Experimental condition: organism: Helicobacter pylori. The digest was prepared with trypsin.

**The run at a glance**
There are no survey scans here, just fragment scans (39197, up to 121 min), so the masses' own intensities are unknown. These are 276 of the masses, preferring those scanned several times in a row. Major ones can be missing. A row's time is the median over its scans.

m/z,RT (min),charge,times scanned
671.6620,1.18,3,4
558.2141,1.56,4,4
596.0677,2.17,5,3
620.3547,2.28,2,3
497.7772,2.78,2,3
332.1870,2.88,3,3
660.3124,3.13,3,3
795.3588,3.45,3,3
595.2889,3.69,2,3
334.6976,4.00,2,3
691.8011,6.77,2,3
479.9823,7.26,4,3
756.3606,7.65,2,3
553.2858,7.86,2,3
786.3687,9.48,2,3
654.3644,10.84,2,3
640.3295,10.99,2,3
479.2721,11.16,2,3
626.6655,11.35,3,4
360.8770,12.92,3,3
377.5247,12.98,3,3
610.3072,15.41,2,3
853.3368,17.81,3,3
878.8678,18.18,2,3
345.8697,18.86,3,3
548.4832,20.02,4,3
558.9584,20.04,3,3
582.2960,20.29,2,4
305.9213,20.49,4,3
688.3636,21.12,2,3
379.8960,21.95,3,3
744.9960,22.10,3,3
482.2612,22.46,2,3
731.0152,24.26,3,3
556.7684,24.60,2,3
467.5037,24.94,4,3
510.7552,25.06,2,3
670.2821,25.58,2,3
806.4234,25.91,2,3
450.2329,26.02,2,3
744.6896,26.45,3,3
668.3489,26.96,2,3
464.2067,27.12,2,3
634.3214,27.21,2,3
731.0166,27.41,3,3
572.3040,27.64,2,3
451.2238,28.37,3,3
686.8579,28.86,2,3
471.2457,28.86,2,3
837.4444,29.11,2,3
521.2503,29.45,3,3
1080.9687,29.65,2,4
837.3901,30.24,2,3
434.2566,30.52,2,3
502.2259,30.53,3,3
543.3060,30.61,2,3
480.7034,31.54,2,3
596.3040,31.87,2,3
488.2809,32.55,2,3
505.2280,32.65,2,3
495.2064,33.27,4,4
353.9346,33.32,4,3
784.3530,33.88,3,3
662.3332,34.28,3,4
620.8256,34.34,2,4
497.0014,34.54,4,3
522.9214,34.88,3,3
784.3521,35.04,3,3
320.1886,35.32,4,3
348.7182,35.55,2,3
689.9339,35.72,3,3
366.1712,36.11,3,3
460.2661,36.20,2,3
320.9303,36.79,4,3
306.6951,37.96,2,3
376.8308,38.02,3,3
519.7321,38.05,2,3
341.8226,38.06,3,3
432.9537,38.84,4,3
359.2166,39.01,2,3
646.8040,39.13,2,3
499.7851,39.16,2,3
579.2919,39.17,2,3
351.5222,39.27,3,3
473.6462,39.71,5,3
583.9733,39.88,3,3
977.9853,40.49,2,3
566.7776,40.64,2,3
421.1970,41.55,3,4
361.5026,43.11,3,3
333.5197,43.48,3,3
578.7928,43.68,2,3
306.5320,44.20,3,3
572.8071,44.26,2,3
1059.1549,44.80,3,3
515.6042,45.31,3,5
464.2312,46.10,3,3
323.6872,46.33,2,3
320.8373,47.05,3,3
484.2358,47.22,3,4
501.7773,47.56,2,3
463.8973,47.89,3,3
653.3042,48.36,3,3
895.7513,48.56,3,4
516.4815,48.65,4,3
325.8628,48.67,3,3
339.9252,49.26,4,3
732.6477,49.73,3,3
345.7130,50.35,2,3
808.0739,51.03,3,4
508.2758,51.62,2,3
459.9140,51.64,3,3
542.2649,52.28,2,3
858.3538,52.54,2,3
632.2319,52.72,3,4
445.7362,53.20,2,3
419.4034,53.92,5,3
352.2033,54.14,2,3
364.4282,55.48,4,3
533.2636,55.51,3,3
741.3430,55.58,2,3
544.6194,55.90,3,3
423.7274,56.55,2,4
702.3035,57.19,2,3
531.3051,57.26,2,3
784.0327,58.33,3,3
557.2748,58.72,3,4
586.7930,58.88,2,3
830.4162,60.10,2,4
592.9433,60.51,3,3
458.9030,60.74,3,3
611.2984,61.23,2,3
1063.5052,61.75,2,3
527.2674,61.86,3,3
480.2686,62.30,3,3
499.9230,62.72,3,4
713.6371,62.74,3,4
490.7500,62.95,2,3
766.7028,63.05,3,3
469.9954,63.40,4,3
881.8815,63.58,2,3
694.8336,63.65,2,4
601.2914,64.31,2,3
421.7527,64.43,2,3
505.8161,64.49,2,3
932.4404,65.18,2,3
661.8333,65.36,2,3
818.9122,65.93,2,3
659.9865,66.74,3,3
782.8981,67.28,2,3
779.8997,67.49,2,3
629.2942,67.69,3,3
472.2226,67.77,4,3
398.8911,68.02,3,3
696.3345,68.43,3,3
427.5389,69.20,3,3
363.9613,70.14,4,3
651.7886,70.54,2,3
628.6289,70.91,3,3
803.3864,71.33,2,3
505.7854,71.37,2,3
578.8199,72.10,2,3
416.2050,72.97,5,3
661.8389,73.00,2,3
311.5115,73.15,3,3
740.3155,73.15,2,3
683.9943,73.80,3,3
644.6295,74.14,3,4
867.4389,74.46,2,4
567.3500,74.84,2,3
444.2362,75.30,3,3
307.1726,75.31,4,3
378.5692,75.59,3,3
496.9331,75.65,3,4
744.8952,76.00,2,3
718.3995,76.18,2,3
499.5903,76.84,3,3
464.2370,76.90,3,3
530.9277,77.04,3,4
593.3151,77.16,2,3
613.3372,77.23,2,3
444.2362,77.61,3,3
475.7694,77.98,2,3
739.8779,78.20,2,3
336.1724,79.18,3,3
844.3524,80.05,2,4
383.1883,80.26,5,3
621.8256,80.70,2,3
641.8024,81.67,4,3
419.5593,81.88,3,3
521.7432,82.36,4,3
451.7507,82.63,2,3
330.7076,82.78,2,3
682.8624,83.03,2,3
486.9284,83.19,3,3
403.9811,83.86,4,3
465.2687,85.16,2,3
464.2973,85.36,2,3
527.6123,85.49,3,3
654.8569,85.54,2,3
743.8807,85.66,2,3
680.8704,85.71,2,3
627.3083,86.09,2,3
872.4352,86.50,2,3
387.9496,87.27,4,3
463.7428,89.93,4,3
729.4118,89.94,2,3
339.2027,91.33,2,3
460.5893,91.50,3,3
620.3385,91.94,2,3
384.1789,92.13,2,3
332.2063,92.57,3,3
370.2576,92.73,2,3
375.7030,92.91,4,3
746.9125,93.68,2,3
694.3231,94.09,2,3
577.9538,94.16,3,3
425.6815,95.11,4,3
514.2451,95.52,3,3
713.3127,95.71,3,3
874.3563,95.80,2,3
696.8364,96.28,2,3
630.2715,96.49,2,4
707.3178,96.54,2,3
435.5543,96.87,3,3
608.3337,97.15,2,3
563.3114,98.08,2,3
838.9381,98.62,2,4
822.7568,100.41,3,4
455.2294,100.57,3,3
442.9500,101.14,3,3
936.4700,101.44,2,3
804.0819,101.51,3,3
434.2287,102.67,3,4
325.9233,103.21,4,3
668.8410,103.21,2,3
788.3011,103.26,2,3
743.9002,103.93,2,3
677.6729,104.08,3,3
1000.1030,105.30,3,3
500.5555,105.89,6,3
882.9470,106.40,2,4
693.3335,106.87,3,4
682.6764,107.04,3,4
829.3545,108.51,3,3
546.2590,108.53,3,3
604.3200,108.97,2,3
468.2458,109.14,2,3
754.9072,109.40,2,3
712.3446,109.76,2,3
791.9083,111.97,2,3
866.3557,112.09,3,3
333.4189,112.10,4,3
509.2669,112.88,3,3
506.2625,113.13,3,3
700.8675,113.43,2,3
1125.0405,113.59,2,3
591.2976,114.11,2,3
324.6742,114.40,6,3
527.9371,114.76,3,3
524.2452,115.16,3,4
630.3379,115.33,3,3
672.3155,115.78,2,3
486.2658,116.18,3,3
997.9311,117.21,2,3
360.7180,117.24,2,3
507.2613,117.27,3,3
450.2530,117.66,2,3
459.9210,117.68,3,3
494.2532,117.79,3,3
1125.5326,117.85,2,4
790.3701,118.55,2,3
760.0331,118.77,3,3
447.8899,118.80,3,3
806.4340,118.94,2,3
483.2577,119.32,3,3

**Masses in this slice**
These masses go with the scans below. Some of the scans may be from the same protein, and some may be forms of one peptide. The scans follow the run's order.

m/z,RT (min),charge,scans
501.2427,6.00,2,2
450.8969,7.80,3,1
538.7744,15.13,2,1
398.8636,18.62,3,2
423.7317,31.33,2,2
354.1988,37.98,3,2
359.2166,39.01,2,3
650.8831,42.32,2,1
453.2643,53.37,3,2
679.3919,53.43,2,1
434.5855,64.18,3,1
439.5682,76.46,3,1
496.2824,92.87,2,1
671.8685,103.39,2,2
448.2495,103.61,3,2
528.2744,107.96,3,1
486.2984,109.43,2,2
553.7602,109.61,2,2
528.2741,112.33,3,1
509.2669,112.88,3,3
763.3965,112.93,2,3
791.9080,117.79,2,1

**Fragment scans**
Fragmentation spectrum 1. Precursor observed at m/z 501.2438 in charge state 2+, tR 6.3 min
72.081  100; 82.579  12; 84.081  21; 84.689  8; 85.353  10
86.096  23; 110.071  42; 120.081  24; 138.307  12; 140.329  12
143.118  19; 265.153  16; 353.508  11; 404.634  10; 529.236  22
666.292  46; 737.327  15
Candidates, best first:
  ERENHAVF, 0.90
Source protein: tRNA (N(6)-L-threonylcarbamoyladenosine(37)-C(2))-methylthiotransferase MtaB (BIZ48_00835, A0A1Q9JB80) (or a close relative)
Peaks accounted for: imm V at 72.081, imm H at 110.071, imm F at 120.081, y2 at 265.153, b4 at 529.236, b5 at 666.292, b6 at 737.327

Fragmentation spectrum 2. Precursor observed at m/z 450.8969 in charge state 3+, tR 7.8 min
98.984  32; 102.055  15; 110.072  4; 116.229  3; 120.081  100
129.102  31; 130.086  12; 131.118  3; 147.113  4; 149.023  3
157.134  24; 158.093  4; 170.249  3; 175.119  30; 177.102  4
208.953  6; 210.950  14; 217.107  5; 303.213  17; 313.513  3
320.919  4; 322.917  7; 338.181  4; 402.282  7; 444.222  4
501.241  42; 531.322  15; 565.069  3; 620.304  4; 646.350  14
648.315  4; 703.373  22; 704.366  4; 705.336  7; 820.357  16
Candidates, best first:
  SRAEGFGDEVKR, 0.99
Source protein: a variant or close relative of Glutamyl-tRNA(Gln) amidotransferase subunit A (gatA, P56114)
Peaks accounted for: imm E at 102.055, imm F at 120.081, b3^2 at 158.093, y1 at 175.119, y2 at 303.213, y3 at 402.282, b4 at 444.222, b5 at 501.241, y4 at 531.322, y5 at 646.350, b6 at 648.315, y6 at 703.373, b7 at 705.336, b8 at 820.357

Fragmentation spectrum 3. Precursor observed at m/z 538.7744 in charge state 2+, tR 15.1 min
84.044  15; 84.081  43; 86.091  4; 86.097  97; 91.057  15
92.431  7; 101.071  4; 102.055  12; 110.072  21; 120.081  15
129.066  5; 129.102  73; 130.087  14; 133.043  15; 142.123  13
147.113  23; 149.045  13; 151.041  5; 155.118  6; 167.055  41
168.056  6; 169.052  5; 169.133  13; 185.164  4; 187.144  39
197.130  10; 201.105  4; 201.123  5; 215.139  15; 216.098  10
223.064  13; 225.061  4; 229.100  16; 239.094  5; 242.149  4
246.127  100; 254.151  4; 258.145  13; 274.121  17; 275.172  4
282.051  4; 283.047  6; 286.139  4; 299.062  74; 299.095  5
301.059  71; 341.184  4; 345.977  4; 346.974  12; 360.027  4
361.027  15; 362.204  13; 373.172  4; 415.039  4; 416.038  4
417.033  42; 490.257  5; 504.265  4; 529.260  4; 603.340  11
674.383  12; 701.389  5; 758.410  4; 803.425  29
Candidates, best first:
  C(+57.02)IEAIQSQK, 0.99
Source protein: Chemotaxis protein CheV (HK440_04500, A0AAE7AR53)
Peaks accounted for: imm E-H2O at 84.044, imm K-NH3 at 84.081, imm L/I at 86.097, imm Q at 101.071, imm E at 102.055, y1-H2O at 129.102, y1-NH3 at 130.087, a1 at 133.043, y1 at 147.113, a2 at 246.127, y2-NH3 at 258.145, b2 at 274.121, y2 at 275.172, y3 at 362.204, y4 at 490.257, y5 at 603.340, y6 at 674.383, y7 at 803.425

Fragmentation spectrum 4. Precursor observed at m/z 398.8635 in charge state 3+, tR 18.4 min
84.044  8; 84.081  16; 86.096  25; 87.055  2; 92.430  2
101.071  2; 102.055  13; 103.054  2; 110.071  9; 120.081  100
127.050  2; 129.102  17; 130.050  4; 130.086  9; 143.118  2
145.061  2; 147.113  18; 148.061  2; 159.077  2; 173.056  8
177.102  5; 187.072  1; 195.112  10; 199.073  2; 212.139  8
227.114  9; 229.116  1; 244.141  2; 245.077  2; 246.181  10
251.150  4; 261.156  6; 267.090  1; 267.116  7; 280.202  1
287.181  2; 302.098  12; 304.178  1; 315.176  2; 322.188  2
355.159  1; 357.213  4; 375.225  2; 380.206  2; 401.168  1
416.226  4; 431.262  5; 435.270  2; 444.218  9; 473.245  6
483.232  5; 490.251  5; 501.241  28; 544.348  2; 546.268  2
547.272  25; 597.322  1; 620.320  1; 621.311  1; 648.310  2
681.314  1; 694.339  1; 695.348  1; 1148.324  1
Against scan 2, the neutral mass is about 156.10 Da lighter. The peaks in common include scan 2's b4, b5 and b6. Shifted by that mass: that scan's y2 to 147.113 (y1 here), y3 to 246.181 (y2 here), y4 to 375.225 (y3 here), y5 to 490.251 (y4 here), y6 to 547.272 (y5 here).
Candidates, best first:
  SRAEGFGDEVK, 0.99
Source protein: a variant or close relative of Glutamyl-tRNA(Gln) amidotransferase subunit A (gatA, P56114)
Peaks accounted for: imm E-H2O at 84.044, imm K-NH3 at 84.081, imm E at 102.055, imm F at 120.081, y1-H2O at 129.102, y1-NH3 at 130.086, GD-CO internal at 145.061, y1 at 147.113, EG-CO internal at 159.077, GD internal at 173.056, EG internal at 187.072, b2-NH3 at 227.114, EV internal at 229.116, b2 at 244.141, DE internal at 245.077, y2 at 246.181, a3 at 287.181, GDE internal at 302.098, b3 at 315.176, y3-H2O at 357.213, y3 at 375.225, GDEV internal at 401.168, a4 at 416.226, b4 at 444.218, a5 at 473.245, b5-H2O at 483.232, y4 at 490.251, b5 at 501.241, y5 at 547.272, b6 at 648.310, y6 at 694.339

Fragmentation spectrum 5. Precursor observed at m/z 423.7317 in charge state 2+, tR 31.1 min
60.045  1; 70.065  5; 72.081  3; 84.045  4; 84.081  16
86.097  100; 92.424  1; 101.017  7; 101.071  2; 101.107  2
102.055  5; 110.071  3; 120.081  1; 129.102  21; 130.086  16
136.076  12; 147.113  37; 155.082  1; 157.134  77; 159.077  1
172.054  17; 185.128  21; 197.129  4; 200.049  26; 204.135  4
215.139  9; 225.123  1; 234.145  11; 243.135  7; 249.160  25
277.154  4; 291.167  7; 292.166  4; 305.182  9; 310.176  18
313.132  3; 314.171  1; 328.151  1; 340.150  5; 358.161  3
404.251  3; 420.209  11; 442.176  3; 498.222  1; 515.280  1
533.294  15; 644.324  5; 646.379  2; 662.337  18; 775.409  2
Candidates, best first:
  ALEIDASK, 0.99
Source protein: Iron(III) ABC transporter periplasmic iron-binding protein (BCM300_01602, A0A238GXI4)
Peaks accounted for: imm S at 60.045, imm E-H2O at 84.045, imm K-NH3 at 84.081, imm L/I at 86.097, imm K at 101.107, imm E at 102.055, y1-H2O at 129.102, y1-NH3 at 130.086, y1 at 147.113, a2 at 157.134, AS internal at 159.077, b2 at 185.128, LE-CO internal at 215.139, LE-H2O internal at 225.123, y2 at 234.145, LE internal at 243.135, y3 at 305.182, b3 at 314.171, EID-H2O internal at 340.150, EID internal at 358.161, y4 at 420.209, y5-H2O at 515.280, y5 at 533.294, y6-H2O at 644.324, y6 at 662.337

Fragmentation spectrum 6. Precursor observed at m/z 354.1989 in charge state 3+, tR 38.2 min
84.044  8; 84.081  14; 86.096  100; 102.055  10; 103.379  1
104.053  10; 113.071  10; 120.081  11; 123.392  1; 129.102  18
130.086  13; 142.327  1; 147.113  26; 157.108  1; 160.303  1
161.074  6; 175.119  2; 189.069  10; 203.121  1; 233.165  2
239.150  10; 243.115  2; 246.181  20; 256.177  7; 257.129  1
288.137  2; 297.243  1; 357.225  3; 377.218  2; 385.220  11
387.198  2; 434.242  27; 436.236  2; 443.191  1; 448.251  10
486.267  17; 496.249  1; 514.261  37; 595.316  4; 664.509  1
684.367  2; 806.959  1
Candidates, best first:
  VREELGMVK, 0.99
Source protein: LPP20 lipoprotein (lpp20, P0A0V0)
Peaks accounted for: imm E-H2O at 84.044, imm K-NH3 at 84.081, imm L/I at 86.096, imm E at 102.055, imm M at 104.053, b2-NH3^2 at 120.081, y1-H2O at 129.102, y1-NH3 at 130.086, y1 at 147.113, GM-CO internal at 161.074, GM internal at 189.069, b2-NH3 at 239.150, y2 at 246.181, b2 at 256.177, GMV internal at 288.137, a3 at 357.225, y3 at 377.218, b3 at 385.220, y4 at 434.242, a4 at 486.267, b4-H2O at 496.249, b4 at 514.261, b6 at 684.367

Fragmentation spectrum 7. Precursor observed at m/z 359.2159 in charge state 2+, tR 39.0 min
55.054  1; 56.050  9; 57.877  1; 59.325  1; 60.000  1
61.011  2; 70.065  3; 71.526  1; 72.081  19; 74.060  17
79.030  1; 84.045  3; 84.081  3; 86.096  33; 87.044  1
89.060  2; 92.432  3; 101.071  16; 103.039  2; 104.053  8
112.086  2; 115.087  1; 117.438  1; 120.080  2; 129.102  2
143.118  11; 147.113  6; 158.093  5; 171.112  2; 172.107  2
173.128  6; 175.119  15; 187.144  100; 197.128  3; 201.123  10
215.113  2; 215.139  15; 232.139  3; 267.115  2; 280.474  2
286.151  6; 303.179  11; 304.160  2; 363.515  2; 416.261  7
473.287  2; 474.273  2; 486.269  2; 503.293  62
Candidates, best first:
  TLSLAGR, 0.98
Source protein: Phosphoheptose isomerase (gmhA, A0AAE7TS45)
Peaks accounted for: a1 at 74.060, imm L/I at 86.096, imm R-NH3 at 112.086, y1-NH3 at 158.093, LS-CO internal at 173.128, y1 at 175.119, a2 at 187.144, b2-H2O at 197.128, LS internal at 201.123, y2-NH3 at 215.113, b2 at 215.139, y2 at 232.139, y3-NH3 at 286.151, y3 at 303.179, y4 at 416.261, y5-NH3 at 486.269, y5 at 503.293

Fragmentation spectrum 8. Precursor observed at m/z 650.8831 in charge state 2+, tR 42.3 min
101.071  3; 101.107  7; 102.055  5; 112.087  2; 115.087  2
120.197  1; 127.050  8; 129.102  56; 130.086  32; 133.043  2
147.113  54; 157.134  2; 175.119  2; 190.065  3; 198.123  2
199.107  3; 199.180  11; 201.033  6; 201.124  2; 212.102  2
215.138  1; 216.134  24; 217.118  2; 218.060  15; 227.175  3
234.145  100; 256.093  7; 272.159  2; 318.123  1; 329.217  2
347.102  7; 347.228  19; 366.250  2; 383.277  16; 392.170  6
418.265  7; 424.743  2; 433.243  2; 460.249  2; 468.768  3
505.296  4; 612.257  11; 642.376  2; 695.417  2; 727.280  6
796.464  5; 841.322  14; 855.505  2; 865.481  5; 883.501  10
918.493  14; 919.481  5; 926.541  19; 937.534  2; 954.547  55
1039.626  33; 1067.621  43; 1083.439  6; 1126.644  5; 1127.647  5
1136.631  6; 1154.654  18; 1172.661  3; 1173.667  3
Candidates, best first:
  LLRPNTTSALSK, 0.99
Source protein: Heme transporter BhuA (bhuA_1, A0AAD1DAA1)
Peaks accounted for: imm K at 101.107, imm R-NH3 at 112.087, y1-H2O at 129.102, y1-NH3 at 130.086, y1 at 147.113, a2 at 199.180, LS internal at 201.124, PN internal at 212.102, y2-H2O at 216.134, y2-NH3 at 217.118, b2 at 227.175, y2 at 234.145, SAL internal at 272.159, y3-H2O at 329.217, y3 at 347.228, b3-NH3 at 366.250, b3 at 383.277, y4 at 418.265, b8-H2O^2 at 433.243, b9-H2O^2 at 468.768, y5 at 505.296, prec-NH3^2 at 642.376, b6 at 695.417, b7 at 796.464, a8 at 855.505, b8-H2O at 865.481, b8 at 883.501, y9 at 918.493, a9 at 926.541, b9 at 954.547, a10 at 1039.626, b10 at 1067.621, b11-H2O at 1136.631, b11 at 1154.654

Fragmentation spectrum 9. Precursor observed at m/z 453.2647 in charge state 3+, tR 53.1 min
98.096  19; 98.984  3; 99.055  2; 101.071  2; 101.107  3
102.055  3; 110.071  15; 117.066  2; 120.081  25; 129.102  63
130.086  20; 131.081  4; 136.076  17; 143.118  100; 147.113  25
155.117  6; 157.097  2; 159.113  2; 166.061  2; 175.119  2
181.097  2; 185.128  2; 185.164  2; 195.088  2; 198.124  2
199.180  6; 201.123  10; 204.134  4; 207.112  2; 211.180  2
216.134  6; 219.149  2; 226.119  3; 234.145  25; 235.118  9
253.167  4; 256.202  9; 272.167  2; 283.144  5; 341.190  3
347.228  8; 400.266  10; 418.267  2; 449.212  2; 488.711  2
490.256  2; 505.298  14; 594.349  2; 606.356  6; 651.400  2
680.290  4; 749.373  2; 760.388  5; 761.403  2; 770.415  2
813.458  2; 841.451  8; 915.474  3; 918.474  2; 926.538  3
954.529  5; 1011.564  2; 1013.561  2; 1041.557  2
Against scan 8, this peptide measures about 57.02 Da heavier. The peaks in common include scan 8's y1, y2, y3, y4, y5 and y9. Shifted by that mass: that scan's b9 to 1011.564.
Candidates, best first:
  (+57.02)-LLRPNTTSALSK, 0.85
Source protein: Heme transporter BhuA (bhuA_1, A0AAD1DAA1)
Peaks accounted for: imm K at 101.107, y1-H2O at 129.102, y1-NH3 at 130.086, a1 at 143.118, y1 at 147.113, AL internal at 185.128, y4-NH3^2 at 201.123, y2-H2O at 216.134, y2 at 234.145, a2 at 256.202, y3 at 347.228, y4 at 418.267, y5 at 505.298, y11^2 at 594.349, y6 at 606.356, b5 at 651.400, y9 at 918.474, b9 at 1011.564

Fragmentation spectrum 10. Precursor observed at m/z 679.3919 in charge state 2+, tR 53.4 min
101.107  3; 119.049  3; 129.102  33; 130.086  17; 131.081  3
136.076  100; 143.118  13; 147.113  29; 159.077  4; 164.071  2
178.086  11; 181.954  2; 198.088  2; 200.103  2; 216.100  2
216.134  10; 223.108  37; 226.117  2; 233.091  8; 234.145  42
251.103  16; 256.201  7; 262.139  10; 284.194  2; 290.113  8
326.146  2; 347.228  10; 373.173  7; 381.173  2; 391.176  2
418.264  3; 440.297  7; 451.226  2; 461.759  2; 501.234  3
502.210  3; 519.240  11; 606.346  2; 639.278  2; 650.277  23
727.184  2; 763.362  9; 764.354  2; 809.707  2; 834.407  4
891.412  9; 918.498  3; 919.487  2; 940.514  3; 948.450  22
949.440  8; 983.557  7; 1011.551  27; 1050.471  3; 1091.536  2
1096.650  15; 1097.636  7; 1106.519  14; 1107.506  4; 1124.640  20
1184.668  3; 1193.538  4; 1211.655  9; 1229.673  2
Same neutral mass as scan 9, in a different charge state and at about the same time. Recurring here: scan 9's b9, y1, y2, y3, y4 and y6.
Candidates, best first:
  (+57.02)-LLRPNTTSALSK, 0.70
Source protein: Heme transporter BhuA (bhuA_1, A0AAD1DAA1), if the peptide is right
Peaks accounted for: imm K at 101.107, y1-H2O at 129.102, y1-NH3 at 130.086, a1 at 143.118, y1 at 147.113, y2-H2O at 216.134, y2 at 234.145, a2 at 256.201, b2 at 284.194, y3 at 347.228, y4 at 418.264, b3 at 440.297, b8-H2O^2 at 461.759, y6 at 606.346, y9 at 918.498, b8 at 940.514, a9 at 983.557, b9 at 1011.551, a10 at 1096.650, b10 at 1124.640

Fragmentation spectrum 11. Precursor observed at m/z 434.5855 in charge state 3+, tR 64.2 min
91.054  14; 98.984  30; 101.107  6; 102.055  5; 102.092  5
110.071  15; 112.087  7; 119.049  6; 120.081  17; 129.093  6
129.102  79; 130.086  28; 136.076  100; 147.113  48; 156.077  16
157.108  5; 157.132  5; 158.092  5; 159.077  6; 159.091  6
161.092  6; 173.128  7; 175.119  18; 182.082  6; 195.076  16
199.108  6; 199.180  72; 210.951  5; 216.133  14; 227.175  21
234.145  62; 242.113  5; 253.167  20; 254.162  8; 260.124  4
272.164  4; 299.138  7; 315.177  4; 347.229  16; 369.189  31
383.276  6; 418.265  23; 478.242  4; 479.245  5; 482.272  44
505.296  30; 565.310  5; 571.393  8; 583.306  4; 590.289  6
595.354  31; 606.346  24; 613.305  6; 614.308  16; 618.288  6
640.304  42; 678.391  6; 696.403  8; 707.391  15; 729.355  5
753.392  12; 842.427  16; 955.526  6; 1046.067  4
Compared with scan 8, this peptide measures about 0.98 Da heavier. Recurring here: that scan's b2, b3, y1, y2, y3, y4 and y5. Shifted by that mass: that scan's b6 to 696.403, b9 to 955.526.
Candidates, best first:
  LLRPN(+0.98)TTSALSK, 0.98
Source protein: Heme transporter BhuA (bhuA_1, A0AAD1DAA1)
Peaks accounted for: imm K at 101.107, imm R-NH3 at 112.087, y1-H2O at 129.102, y1-NH3 at 130.086, y1 at 147.113, a2 at 199.180, y2-H2O at 216.133, b2 at 227.175, y2 at 234.145, TSA-H2O internal at 242.113, TSA internal at 260.124, y3 at 347.229, RPN(+0.98) internal at 369.189, b3 at 383.276, y4 at 418.265, LRPN(+0.98) internal at 482.272, y5 at 505.296, b5 at 595.354, y6 at 606.346, b6-H2O at 678.391, b6 at 696.403, y7 at 707.391, b9 at 955.526

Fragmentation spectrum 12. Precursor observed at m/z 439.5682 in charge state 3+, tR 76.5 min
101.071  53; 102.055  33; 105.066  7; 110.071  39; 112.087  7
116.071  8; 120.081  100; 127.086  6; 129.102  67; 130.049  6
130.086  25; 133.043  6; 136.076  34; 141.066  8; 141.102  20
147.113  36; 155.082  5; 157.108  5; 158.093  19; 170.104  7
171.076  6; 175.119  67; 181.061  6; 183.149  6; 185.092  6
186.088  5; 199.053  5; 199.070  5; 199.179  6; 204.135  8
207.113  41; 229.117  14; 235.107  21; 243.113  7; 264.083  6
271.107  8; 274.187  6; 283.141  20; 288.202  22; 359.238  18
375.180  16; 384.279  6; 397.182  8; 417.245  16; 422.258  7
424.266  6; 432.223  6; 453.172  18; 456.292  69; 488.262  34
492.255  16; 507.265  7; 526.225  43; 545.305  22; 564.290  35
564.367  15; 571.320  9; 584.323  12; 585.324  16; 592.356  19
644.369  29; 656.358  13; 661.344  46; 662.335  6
Candidates, best first:
  RM(+15.99)ALPAPGFNAR, 0.99
Source protein: Heme transporter BhuA (bhuA_1, A0AAD1DAA1)
Peaks accounted for: imm R-NH3 at 112.087, imm F at 120.081, y1-H2O at 157.108, y1-NH3 at 158.093, y1 at 175.119, b3 at 375.180, b4-CH4SO at 424.266, b4 at 488.262, y4 at 507.265, y5 at 564.290, b5 at 585.324, b6-CH4SO at 592.356, b6 at 656.358, y6 at 661.344

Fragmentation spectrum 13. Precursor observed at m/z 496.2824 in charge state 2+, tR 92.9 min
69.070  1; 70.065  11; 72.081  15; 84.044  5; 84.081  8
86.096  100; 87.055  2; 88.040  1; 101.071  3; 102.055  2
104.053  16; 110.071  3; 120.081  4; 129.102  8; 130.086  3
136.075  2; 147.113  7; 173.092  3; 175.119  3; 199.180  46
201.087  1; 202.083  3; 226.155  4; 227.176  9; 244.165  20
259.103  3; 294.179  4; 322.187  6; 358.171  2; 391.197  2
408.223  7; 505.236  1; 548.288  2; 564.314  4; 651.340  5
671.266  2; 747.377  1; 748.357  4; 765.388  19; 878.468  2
Candidates, best first:
  LINSGVNFK, 0.99
Source protein: Heme transporter BhuA (bhuA_1, A0AAD1DAA1)
Peaks accounted for: imm V at 72.081, imm K-NH3 at 84.081, imm L/I at 86.096, imm N at 87.055, imm F at 120.081, y1-H2O at 129.102, y1-NH3 at 130.086, y1 at 147.113, a2 at 199.180, NS internal at 202.083, b2 at 227.176, NSG internal at 259.103, y2 at 294.179, NSGV internal at 358.171, y3-NH3 at 391.197, y3 at 408.223, y5 at 564.314, y6 at 651.340, y7-H2O at 747.377, y7-NH3 at 748.357, y7 at 765.388, y8 at 878.468

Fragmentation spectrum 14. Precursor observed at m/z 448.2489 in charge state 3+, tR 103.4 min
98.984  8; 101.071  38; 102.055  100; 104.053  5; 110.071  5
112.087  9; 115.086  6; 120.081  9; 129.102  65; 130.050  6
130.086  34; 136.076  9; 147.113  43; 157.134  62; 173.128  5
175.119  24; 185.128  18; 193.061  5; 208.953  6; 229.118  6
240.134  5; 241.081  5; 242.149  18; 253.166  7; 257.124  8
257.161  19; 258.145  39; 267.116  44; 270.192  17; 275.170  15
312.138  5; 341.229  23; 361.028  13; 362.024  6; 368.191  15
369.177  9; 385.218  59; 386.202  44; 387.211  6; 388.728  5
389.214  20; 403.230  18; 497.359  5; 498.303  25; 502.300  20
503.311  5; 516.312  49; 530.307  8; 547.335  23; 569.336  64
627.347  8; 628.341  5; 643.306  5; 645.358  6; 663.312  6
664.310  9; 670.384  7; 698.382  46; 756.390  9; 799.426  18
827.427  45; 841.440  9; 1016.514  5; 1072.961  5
Candidates, best first:
  ALRIDEELQQK, 0.99
Source protein: DUF2018 family protein (BIZ48_00620, A0A1Q9JB95)
Peaks accounted for: imm Q at 101.071, imm E at 102.055, imm R-NH3 at 112.087, y1-H2O at 129.102, y1-NH3 at 130.086, y1 at 147.113, a2 at 157.134, b2 at 185.128, ID internal at 229.118, LQ internal at 242.149, QQ internal at 257.124, y2-H2O at 257.161, y2-NH3 at 258.145, LR internal at 270.192, y2 at 275.170, b3 at 341.229, y3-H2O at 385.218, y3-NH3 at 386.202, y3 at 403.230, y4-H2O at 498.303, y4 at 516.312, b5 at 569.336, y5-H2O at 627.347, y5 at 645.358, a6 at 670.384, b6 at 698.382, y6-H2O at 756.390, a7 at 799.426, b7 at 827.427

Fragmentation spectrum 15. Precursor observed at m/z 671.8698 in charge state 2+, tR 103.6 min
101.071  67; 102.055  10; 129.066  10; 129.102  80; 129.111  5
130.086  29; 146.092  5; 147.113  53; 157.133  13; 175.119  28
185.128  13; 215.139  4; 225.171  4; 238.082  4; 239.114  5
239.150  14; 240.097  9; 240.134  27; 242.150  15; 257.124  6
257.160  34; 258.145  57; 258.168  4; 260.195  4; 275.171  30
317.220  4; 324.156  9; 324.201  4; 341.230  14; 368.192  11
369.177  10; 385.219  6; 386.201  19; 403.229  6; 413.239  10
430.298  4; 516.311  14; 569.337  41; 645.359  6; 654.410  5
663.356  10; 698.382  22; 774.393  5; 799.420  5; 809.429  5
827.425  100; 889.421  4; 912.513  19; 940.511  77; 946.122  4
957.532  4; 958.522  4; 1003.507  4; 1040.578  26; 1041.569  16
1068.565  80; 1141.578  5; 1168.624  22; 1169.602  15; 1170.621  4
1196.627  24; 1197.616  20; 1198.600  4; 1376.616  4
The same neutral mass as scan 14, in a different charge state and at about the same time. Shared peaks include scan 14's b5, b6, b7, y1, y2, y3, y4 and y5.
Candidates, best first:
  ALRIDEELQQK, 0.99
Source protein: DUF2018 family protein (BIZ48_00620, A0A1Q9JB95)
Peaks accounted for: imm Q at 101.071, imm E at 102.055, y1-H2O at 129.102, y1-NH3 at 130.086, y1 at 147.113, a2 at 157.133, b2 at 185.128, LQ internal at 242.150, QQ internal at 257.124, y2-H2O at 257.160, y2-NH3 at 258.145, y2 at 275.171, b3-NH3 at 324.201, b3 at 341.230, y3-H2O at 385.219, y3-NH3 at 386.201, y3 at 403.229, y4 at 516.311, b5 at 569.337, y5 at 645.359, prec-NH3^2 at 663.356, b6 at 698.382, y6 at 774.393, b7 at 827.425, y7 at 889.421, a8 at 912.513, b8 at 940.511, a9 at 1040.578, b9 at 1068.565, y9-NH3 at 1141.578, a10 at 1168.624, b10 at 1196.627

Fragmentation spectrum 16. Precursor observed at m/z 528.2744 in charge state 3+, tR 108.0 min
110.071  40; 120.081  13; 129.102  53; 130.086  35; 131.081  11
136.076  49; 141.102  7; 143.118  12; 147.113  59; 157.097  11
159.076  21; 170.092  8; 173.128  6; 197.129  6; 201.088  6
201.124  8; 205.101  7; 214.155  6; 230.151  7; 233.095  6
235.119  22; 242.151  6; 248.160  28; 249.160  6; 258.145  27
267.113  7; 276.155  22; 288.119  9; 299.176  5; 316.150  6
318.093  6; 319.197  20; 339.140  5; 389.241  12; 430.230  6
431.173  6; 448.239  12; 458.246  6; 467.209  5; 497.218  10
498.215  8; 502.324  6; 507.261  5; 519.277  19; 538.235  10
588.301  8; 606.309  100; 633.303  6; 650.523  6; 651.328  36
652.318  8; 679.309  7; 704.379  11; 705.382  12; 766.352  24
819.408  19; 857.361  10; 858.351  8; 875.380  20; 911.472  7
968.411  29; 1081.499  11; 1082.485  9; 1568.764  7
Candidates, best first:
  (+57.02)-ISGHQALDSDILEK, 0.40
  ISGH(+57.02)QALDSDILEK, 0.15
Too few site-determining ions to place the modification firmly.
Source protein: Iron(III) ABC transporter periplasmic iron-binding protein (BCM300_01602, A0A238GXI4), if the peptide is right
Fragments explained for the first candidate: imm H at 110.071, y1-H2O at 129.102, y1-NH3 at 130.086, a1 at 143.118, y1 at 147.113, a2 at 230.151, b2 at 258.145, y2 at 276.155, LDS internal at 316.150, DSD internal at 318.093, y3 at 389.241, y8-NH3^2 at 458.246, y4 at 502.324, b6-H2O at 633.303, b6 at 651.328, y6 at 704.379, y7 at 819.408, b10 at 1081.499

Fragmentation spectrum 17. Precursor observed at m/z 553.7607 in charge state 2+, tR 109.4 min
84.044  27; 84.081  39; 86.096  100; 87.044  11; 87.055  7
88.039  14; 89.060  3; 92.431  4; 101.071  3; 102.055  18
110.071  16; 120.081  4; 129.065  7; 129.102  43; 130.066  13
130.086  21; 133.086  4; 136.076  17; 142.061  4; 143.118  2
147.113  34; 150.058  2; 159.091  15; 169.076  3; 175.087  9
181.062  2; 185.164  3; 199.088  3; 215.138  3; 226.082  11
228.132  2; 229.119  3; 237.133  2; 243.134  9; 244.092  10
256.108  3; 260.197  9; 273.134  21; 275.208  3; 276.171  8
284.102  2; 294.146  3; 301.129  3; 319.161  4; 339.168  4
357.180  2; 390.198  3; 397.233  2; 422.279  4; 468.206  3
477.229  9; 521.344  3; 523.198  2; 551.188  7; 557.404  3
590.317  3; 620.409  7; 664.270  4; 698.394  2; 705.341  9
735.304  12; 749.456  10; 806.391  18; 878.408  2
Candidates, best first:
  NWSEISAGDK, 0.98
Source protein: a variant or close relative of Chemotaxis protein CheV (HK440_04500, A0AAE7AR53)
Peaks accounted for: imm E-H2O at 84.044, imm K-NH3 at 84.081, imm L/I at 86.096, a1 at 87.055, imm D at 88.039, imm E at 102.055, y1-H2O at 129.102, y1-NH3 at 130.086, y1 at 147.113, imm W at 159.091, a2 at 273.134, b2-NH3 at 284.102, b2 at 301.129, y3 at 319.161, y4 at 390.198, y5 at 477.229, y6 at 590.317, y8 at 806.391
Probable second peptide in the scan: ENLEVVFKK/2 at m/z 553.32, with b2 at 244.092, y2 at 275.208, b3 at 357.180, y3 at 422.279, y4 at 521.344, y5 at 620.409, y6 at 749.456

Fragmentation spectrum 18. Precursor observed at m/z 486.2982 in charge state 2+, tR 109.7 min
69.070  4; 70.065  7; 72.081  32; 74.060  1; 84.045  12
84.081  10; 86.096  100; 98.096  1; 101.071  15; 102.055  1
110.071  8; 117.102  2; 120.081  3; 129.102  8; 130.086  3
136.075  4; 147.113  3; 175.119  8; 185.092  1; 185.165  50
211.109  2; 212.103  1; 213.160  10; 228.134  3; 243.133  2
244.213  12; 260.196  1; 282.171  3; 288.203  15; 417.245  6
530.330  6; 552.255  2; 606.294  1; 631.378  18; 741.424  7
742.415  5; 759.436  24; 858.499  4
Candidates, best first:
  IVQTLELR, 0.99
Source protein: Chemotaxis protein CheV (HK440_04500, A0AAE7AR53)
Peaks accounted for: imm V at 72.081, imm T at 74.060, imm E-H2O at 84.045, imm L/I at 86.096, imm Q at 101.071, imm E at 102.055, y1 at 175.119, a2 at 185.165, b2 at 213.160, VQ internal at 228.134, LE internal at 243.133, y2 at 288.203, y3 at 417.245, y4 at 530.330, y5 at 631.378, y6-H2O at 741.424, y6-NH3 at 742.415, y6 at 759.436, y7 at 858.499

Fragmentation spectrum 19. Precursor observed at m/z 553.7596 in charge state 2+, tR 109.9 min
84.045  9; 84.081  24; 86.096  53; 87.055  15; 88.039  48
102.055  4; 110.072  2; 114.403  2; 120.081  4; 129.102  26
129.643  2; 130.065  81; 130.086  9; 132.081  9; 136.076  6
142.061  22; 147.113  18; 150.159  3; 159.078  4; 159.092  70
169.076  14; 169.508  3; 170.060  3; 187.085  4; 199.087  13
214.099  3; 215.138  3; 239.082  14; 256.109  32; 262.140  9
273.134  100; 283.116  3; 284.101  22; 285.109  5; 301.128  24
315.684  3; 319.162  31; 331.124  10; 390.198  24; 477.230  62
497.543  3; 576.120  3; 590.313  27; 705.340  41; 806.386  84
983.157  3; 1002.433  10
Same precursor as scan 17. Shared peaks include that scan's b2, y1, y3, y4, y5, y6 and y8.
Candidates, best first:
  NWSEISAGDK, 0.99
Source protein: a variant or close relative of Chemotaxis protein CheV (HK440_04500, A0AAE7AR53)
Peaks accounted for: imm E-H2O at 84.045, imm K-NH3 at 84.081, imm L/I at 86.096, a1 at 87.055, imm D at 88.039, imm E at 102.055, y1-H2O at 129.102, y1-NH3 at 130.086, y1 at 147.113, imm W at 159.092, y2 at 262.140, a2 at 273.134, b2-H2O at 283.116, b2-NH3 at 284.101, b2 at 301.128, y3 at 319.162, SAGD internal at 331.124, y4 at 390.198, y5 at 477.230, y6 at 590.313, y8 at 806.386

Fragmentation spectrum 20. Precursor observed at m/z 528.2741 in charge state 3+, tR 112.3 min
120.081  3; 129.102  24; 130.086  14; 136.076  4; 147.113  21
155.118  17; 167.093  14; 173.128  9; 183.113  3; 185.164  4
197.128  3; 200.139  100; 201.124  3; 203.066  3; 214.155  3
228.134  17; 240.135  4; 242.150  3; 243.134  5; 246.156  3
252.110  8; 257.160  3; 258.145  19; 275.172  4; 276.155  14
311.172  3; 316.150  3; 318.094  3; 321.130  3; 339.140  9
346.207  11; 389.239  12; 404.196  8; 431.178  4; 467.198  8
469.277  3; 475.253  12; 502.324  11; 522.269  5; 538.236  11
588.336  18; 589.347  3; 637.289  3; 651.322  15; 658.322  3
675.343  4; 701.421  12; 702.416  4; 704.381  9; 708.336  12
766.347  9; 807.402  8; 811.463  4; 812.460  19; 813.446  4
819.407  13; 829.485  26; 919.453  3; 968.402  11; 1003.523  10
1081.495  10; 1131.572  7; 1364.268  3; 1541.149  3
Candidates, best first:
  ISGH(+57.02)QALDSDILEK, 0.45
  (+57.02)-ISGHQALDSDILEK, 0.15
Too few site-determining ions to place the modification firmly.
Source protein: Iron(III) ABC transporter periplasmic iron-binding protein (BCM300_01602, A0A238GXI4), if the peptide is right
Fragments explained for the first candidate: y1-H2O at 129.102, y1-NH3 at 130.086, y1 at 147.113, a2 at 173.128, b2-H2O at 183.113, b2 at 201.124, b3-H2O at 240.135, b3 at 258.145, y2 at 276.155, LDS internal at 316.150, DSD internal at 318.094, SGH(+57.02)-H2O internal at 321.130, SGH(+57.02) internal at 339.140, y3 at 389.239, LDSD internal at 431.178, SGH(+57.02)Q internal at 467.198, y4 at 502.324, prec-H2O^3 at 522.269, b6 at 651.322, y6 at 704.381, y7 at 819.407, y9 at 1003.523, b10 at 1081.495

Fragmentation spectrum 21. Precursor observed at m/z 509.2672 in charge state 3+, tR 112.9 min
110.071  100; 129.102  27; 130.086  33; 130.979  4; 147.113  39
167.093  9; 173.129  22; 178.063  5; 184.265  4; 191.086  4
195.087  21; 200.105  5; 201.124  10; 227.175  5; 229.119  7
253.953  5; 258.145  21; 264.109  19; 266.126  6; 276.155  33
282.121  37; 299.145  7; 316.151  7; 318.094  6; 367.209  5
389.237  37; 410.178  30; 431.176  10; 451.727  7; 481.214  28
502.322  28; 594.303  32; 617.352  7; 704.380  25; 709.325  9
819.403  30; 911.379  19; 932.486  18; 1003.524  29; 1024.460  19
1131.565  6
Candidates, best first:
  ISGHQALDSDILEK, 0.99
Source protein: Iron(III) ABC transporter periplasmic iron-binding protein (BCM300_01602, A0A238GXI4)
Peaks accounted for: imm H at 110.071, y1-H2O at 129.102, y1-NH3 at 130.086, y1 at 147.113, GH-CO internal at 167.093, a2 at 173.129, GH internal at 195.087, b2 at 201.124, IL internal at 227.175, LD internal at 229.119, b3 at 258.145, SGH-H2O internal at 264.109, HQ internal at 266.126, y2 at 276.155, SGH internal at 282.121, LDS internal at 316.151, DSD internal at 318.094, y3 at 389.237, SGHQ internal at 410.178, LDSD internal at 431.176, y4 at 502.322, b6 at 594.303, y5 at 617.352, y6 at 704.380, y7 at 819.403, y8 at 932.486, y9 at 1003.524, b10 at 1024.460

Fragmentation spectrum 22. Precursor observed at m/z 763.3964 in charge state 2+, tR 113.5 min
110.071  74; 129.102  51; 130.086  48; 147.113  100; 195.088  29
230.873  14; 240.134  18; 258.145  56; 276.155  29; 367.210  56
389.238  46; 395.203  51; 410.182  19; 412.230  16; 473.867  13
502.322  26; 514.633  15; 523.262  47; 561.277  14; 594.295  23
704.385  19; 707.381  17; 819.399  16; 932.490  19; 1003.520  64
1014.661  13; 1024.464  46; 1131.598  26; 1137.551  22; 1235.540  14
Same neutral mass as scan 21, at another charge. Recurring here: scan 21's y1, y2, y3, y4, y6, y7, y8 and y9.
Candidates, best first:
  ISGHQALDSDILEK, 0.99
Source protein: Iron(III) ABC transporter periplasmic iron-binding protein (BCM300_01602, A0A238GXI4)
Peaks accounted for: imm H at 110.071, y1-H2O at 129.102, y1-NH3 at 130.086, y1 at 147.113, GH internal at 195.088, b3-H2O at 240.134, b3 at 258.145, y2 at 276.155, a4 at 367.210, y3 at 389.238, b4 at 395.203, y4 at 502.322, b5 at 523.262, b6 at 594.295, y6 at 704.385, b7 at 707.381, y7 at 819.399, y8 at 932.490, y9 at 1003.520, b10 at 1024.464, y10 at 1131.598, b11 at 1137.551

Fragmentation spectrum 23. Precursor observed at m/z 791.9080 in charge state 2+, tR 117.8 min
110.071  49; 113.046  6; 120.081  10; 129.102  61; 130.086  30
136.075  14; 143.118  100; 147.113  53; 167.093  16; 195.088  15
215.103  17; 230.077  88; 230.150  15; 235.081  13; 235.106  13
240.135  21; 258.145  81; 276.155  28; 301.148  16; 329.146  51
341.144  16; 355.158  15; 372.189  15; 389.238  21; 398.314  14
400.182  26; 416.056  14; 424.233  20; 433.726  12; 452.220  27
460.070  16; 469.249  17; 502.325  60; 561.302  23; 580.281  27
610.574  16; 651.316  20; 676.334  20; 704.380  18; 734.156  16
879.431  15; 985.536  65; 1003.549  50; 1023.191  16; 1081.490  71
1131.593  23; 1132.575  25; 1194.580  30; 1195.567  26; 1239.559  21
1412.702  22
Compared with scan 21, the neutral mass is about 57.02 Da heavier. Recurring here: scan 21's y1, y2, y3, y4 and y6. Moved by the same mass: scan 21's b2 to 258.145, b6 to 651.316, b10 to 1081.490.
Candidates, best first:
  (+57.02)-ISGHQALDSDILEK, 0.80
Source protein: Iron(III) ABC transporter periplasmic iron-binding protein (BCM300_01602, A0A238GXI4), if the peptide is right
Peaks accounted for: imm H at 110.071, y1-H2O at 129.102, y1-NH3 at 130.086, a1 at 143.118, y1 at 147.113, GH-CO internal at 167.093, GH internal at 195.088, a2 at 230.150, b2-H2O at 240.135, b2 at 258.145, y2 at 276.155, y3 at 389.238, b4 at 452.220, y4 at 502.325, b5 at 580.281, b6 at 651.316, y6 at 704.380, b8 at 879.431, y9-H2O at 985.536, y9 at 1003.549, b10 at 1081.490, y10 at 1131.593, b11 at 1194.580, y13 at 1412.702

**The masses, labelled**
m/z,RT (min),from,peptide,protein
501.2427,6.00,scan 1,ERENHAVF,tRNA (N(6)-L-threonylcarbamoyladenosine(37)-C(2))-methylthiotransferase MtaB (A0A1Q9JB80) (or a close relative)
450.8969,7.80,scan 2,SRAEGFGDEVKR,a variant or close relative of gatA
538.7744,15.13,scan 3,C(+57.02)IEAIQSQK,Chemotaxis protein CheV (A0AAE7AR53)
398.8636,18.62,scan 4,SRAEGFGDEVK,a variant or close relative of gatA
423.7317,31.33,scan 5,ALEIDASK,Iron(III) ABC transporter periplasmic iron-binding protein (A0A238GXI4)
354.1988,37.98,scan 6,VREELGMVK,lpp20
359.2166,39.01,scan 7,TLSLAGR,gmhA
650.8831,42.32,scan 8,LLRPNTTSALSK,Heme transporter BhuA (A0AAD1DAA1)
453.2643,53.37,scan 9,(+57.02)-LLRPNTTSALSK,Heme transporter BhuA (A0AAD1DAA1)
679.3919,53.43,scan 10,(+57.02)-LLRPNTTSALSK (uncertain),"Heme transporter BhuA (A0AAD1DAA1), if the peptide is right"
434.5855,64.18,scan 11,LLRPN(+0.98)TTSALSK,Heme transporter BhuA (A0AAD1DAA1)
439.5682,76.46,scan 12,RM(+15.99)ALPAPGFNAR,Heme transporter BhuA (A0AAD1DAA1)
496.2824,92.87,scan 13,LINSGVNFK,Heme transporter BhuA (A0AAD1DAA1)
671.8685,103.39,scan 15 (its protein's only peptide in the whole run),ALRIDEELQQK,DUF2018 family protein (A0A1Q9JB95) (rests on one peptide)
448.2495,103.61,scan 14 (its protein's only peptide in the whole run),ALRIDEELQQK,DUF2018 family protein (A0A1Q9JB95) (rests on one peptide)
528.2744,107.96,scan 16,(+57.02)-ISGHQALDSDILEK (only a guess),"Iron(III) ABC transporter periplasmic iron-binding protein (A0A238GXI4), if the peptide is right"
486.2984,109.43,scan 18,IVQTLELR,Chemotaxis protein CheV (A0AAE7AR53)
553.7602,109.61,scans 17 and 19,NWSEISAGDK,a variant or close relative of Chemotaxis protein CheV (A0AAE7AR53)
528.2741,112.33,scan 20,ISGH(+57.02)QALDSDILEK (only a guess),"Iron(III) ABC transporter periplasmic iron-binding protein (A0A238GXI4), if the peptide is right"
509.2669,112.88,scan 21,ISGHQALDSDILEK,Iron(III) ABC transporter periplasmic iron-binding protein (A0A238GXI4)
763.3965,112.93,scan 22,ISGHQALDSDILEK,Iron(III) ABC transporter periplasmic iron-binding protein (A0A238GXI4)
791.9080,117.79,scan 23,(+57.02)-ISGHQALDSDILEK (uncertain),"Iron(III) ABC transporter periplasmic iron-binding protein (A0A238GXI4), if the peptide is right"

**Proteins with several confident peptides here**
- Scans 2 and 4: 2 peptides of Glutamyl-tRNA(Gln) amidotransferase subunit A (gatA, P56114) or of its close relatives.
- Scans 3, 17, 18 and 19: 3 peptides of Chemotaxis protein CheV (HK440_04500, A0AAE7AR53) or of its close relatives.
- Scans 5, 21 and 22: 2 peptides of Iron(III) ABC transporter periplasmic iron-binding protein (BCM300_01602, A0A238GXI4). These scans cover residues 159-166 and 200-213 of its 333 residues. Scans 16, 20 and 23 may belong here too.
- Scans 8, 9, 11, 12 and 13: 3 peptides of Heme transporter BhuA (bhuA_1, A0AAD1DAA1). These scans cover residues 264-275, 449-457 and 845-856 of its 863 residues. Scan 10 may belong here too.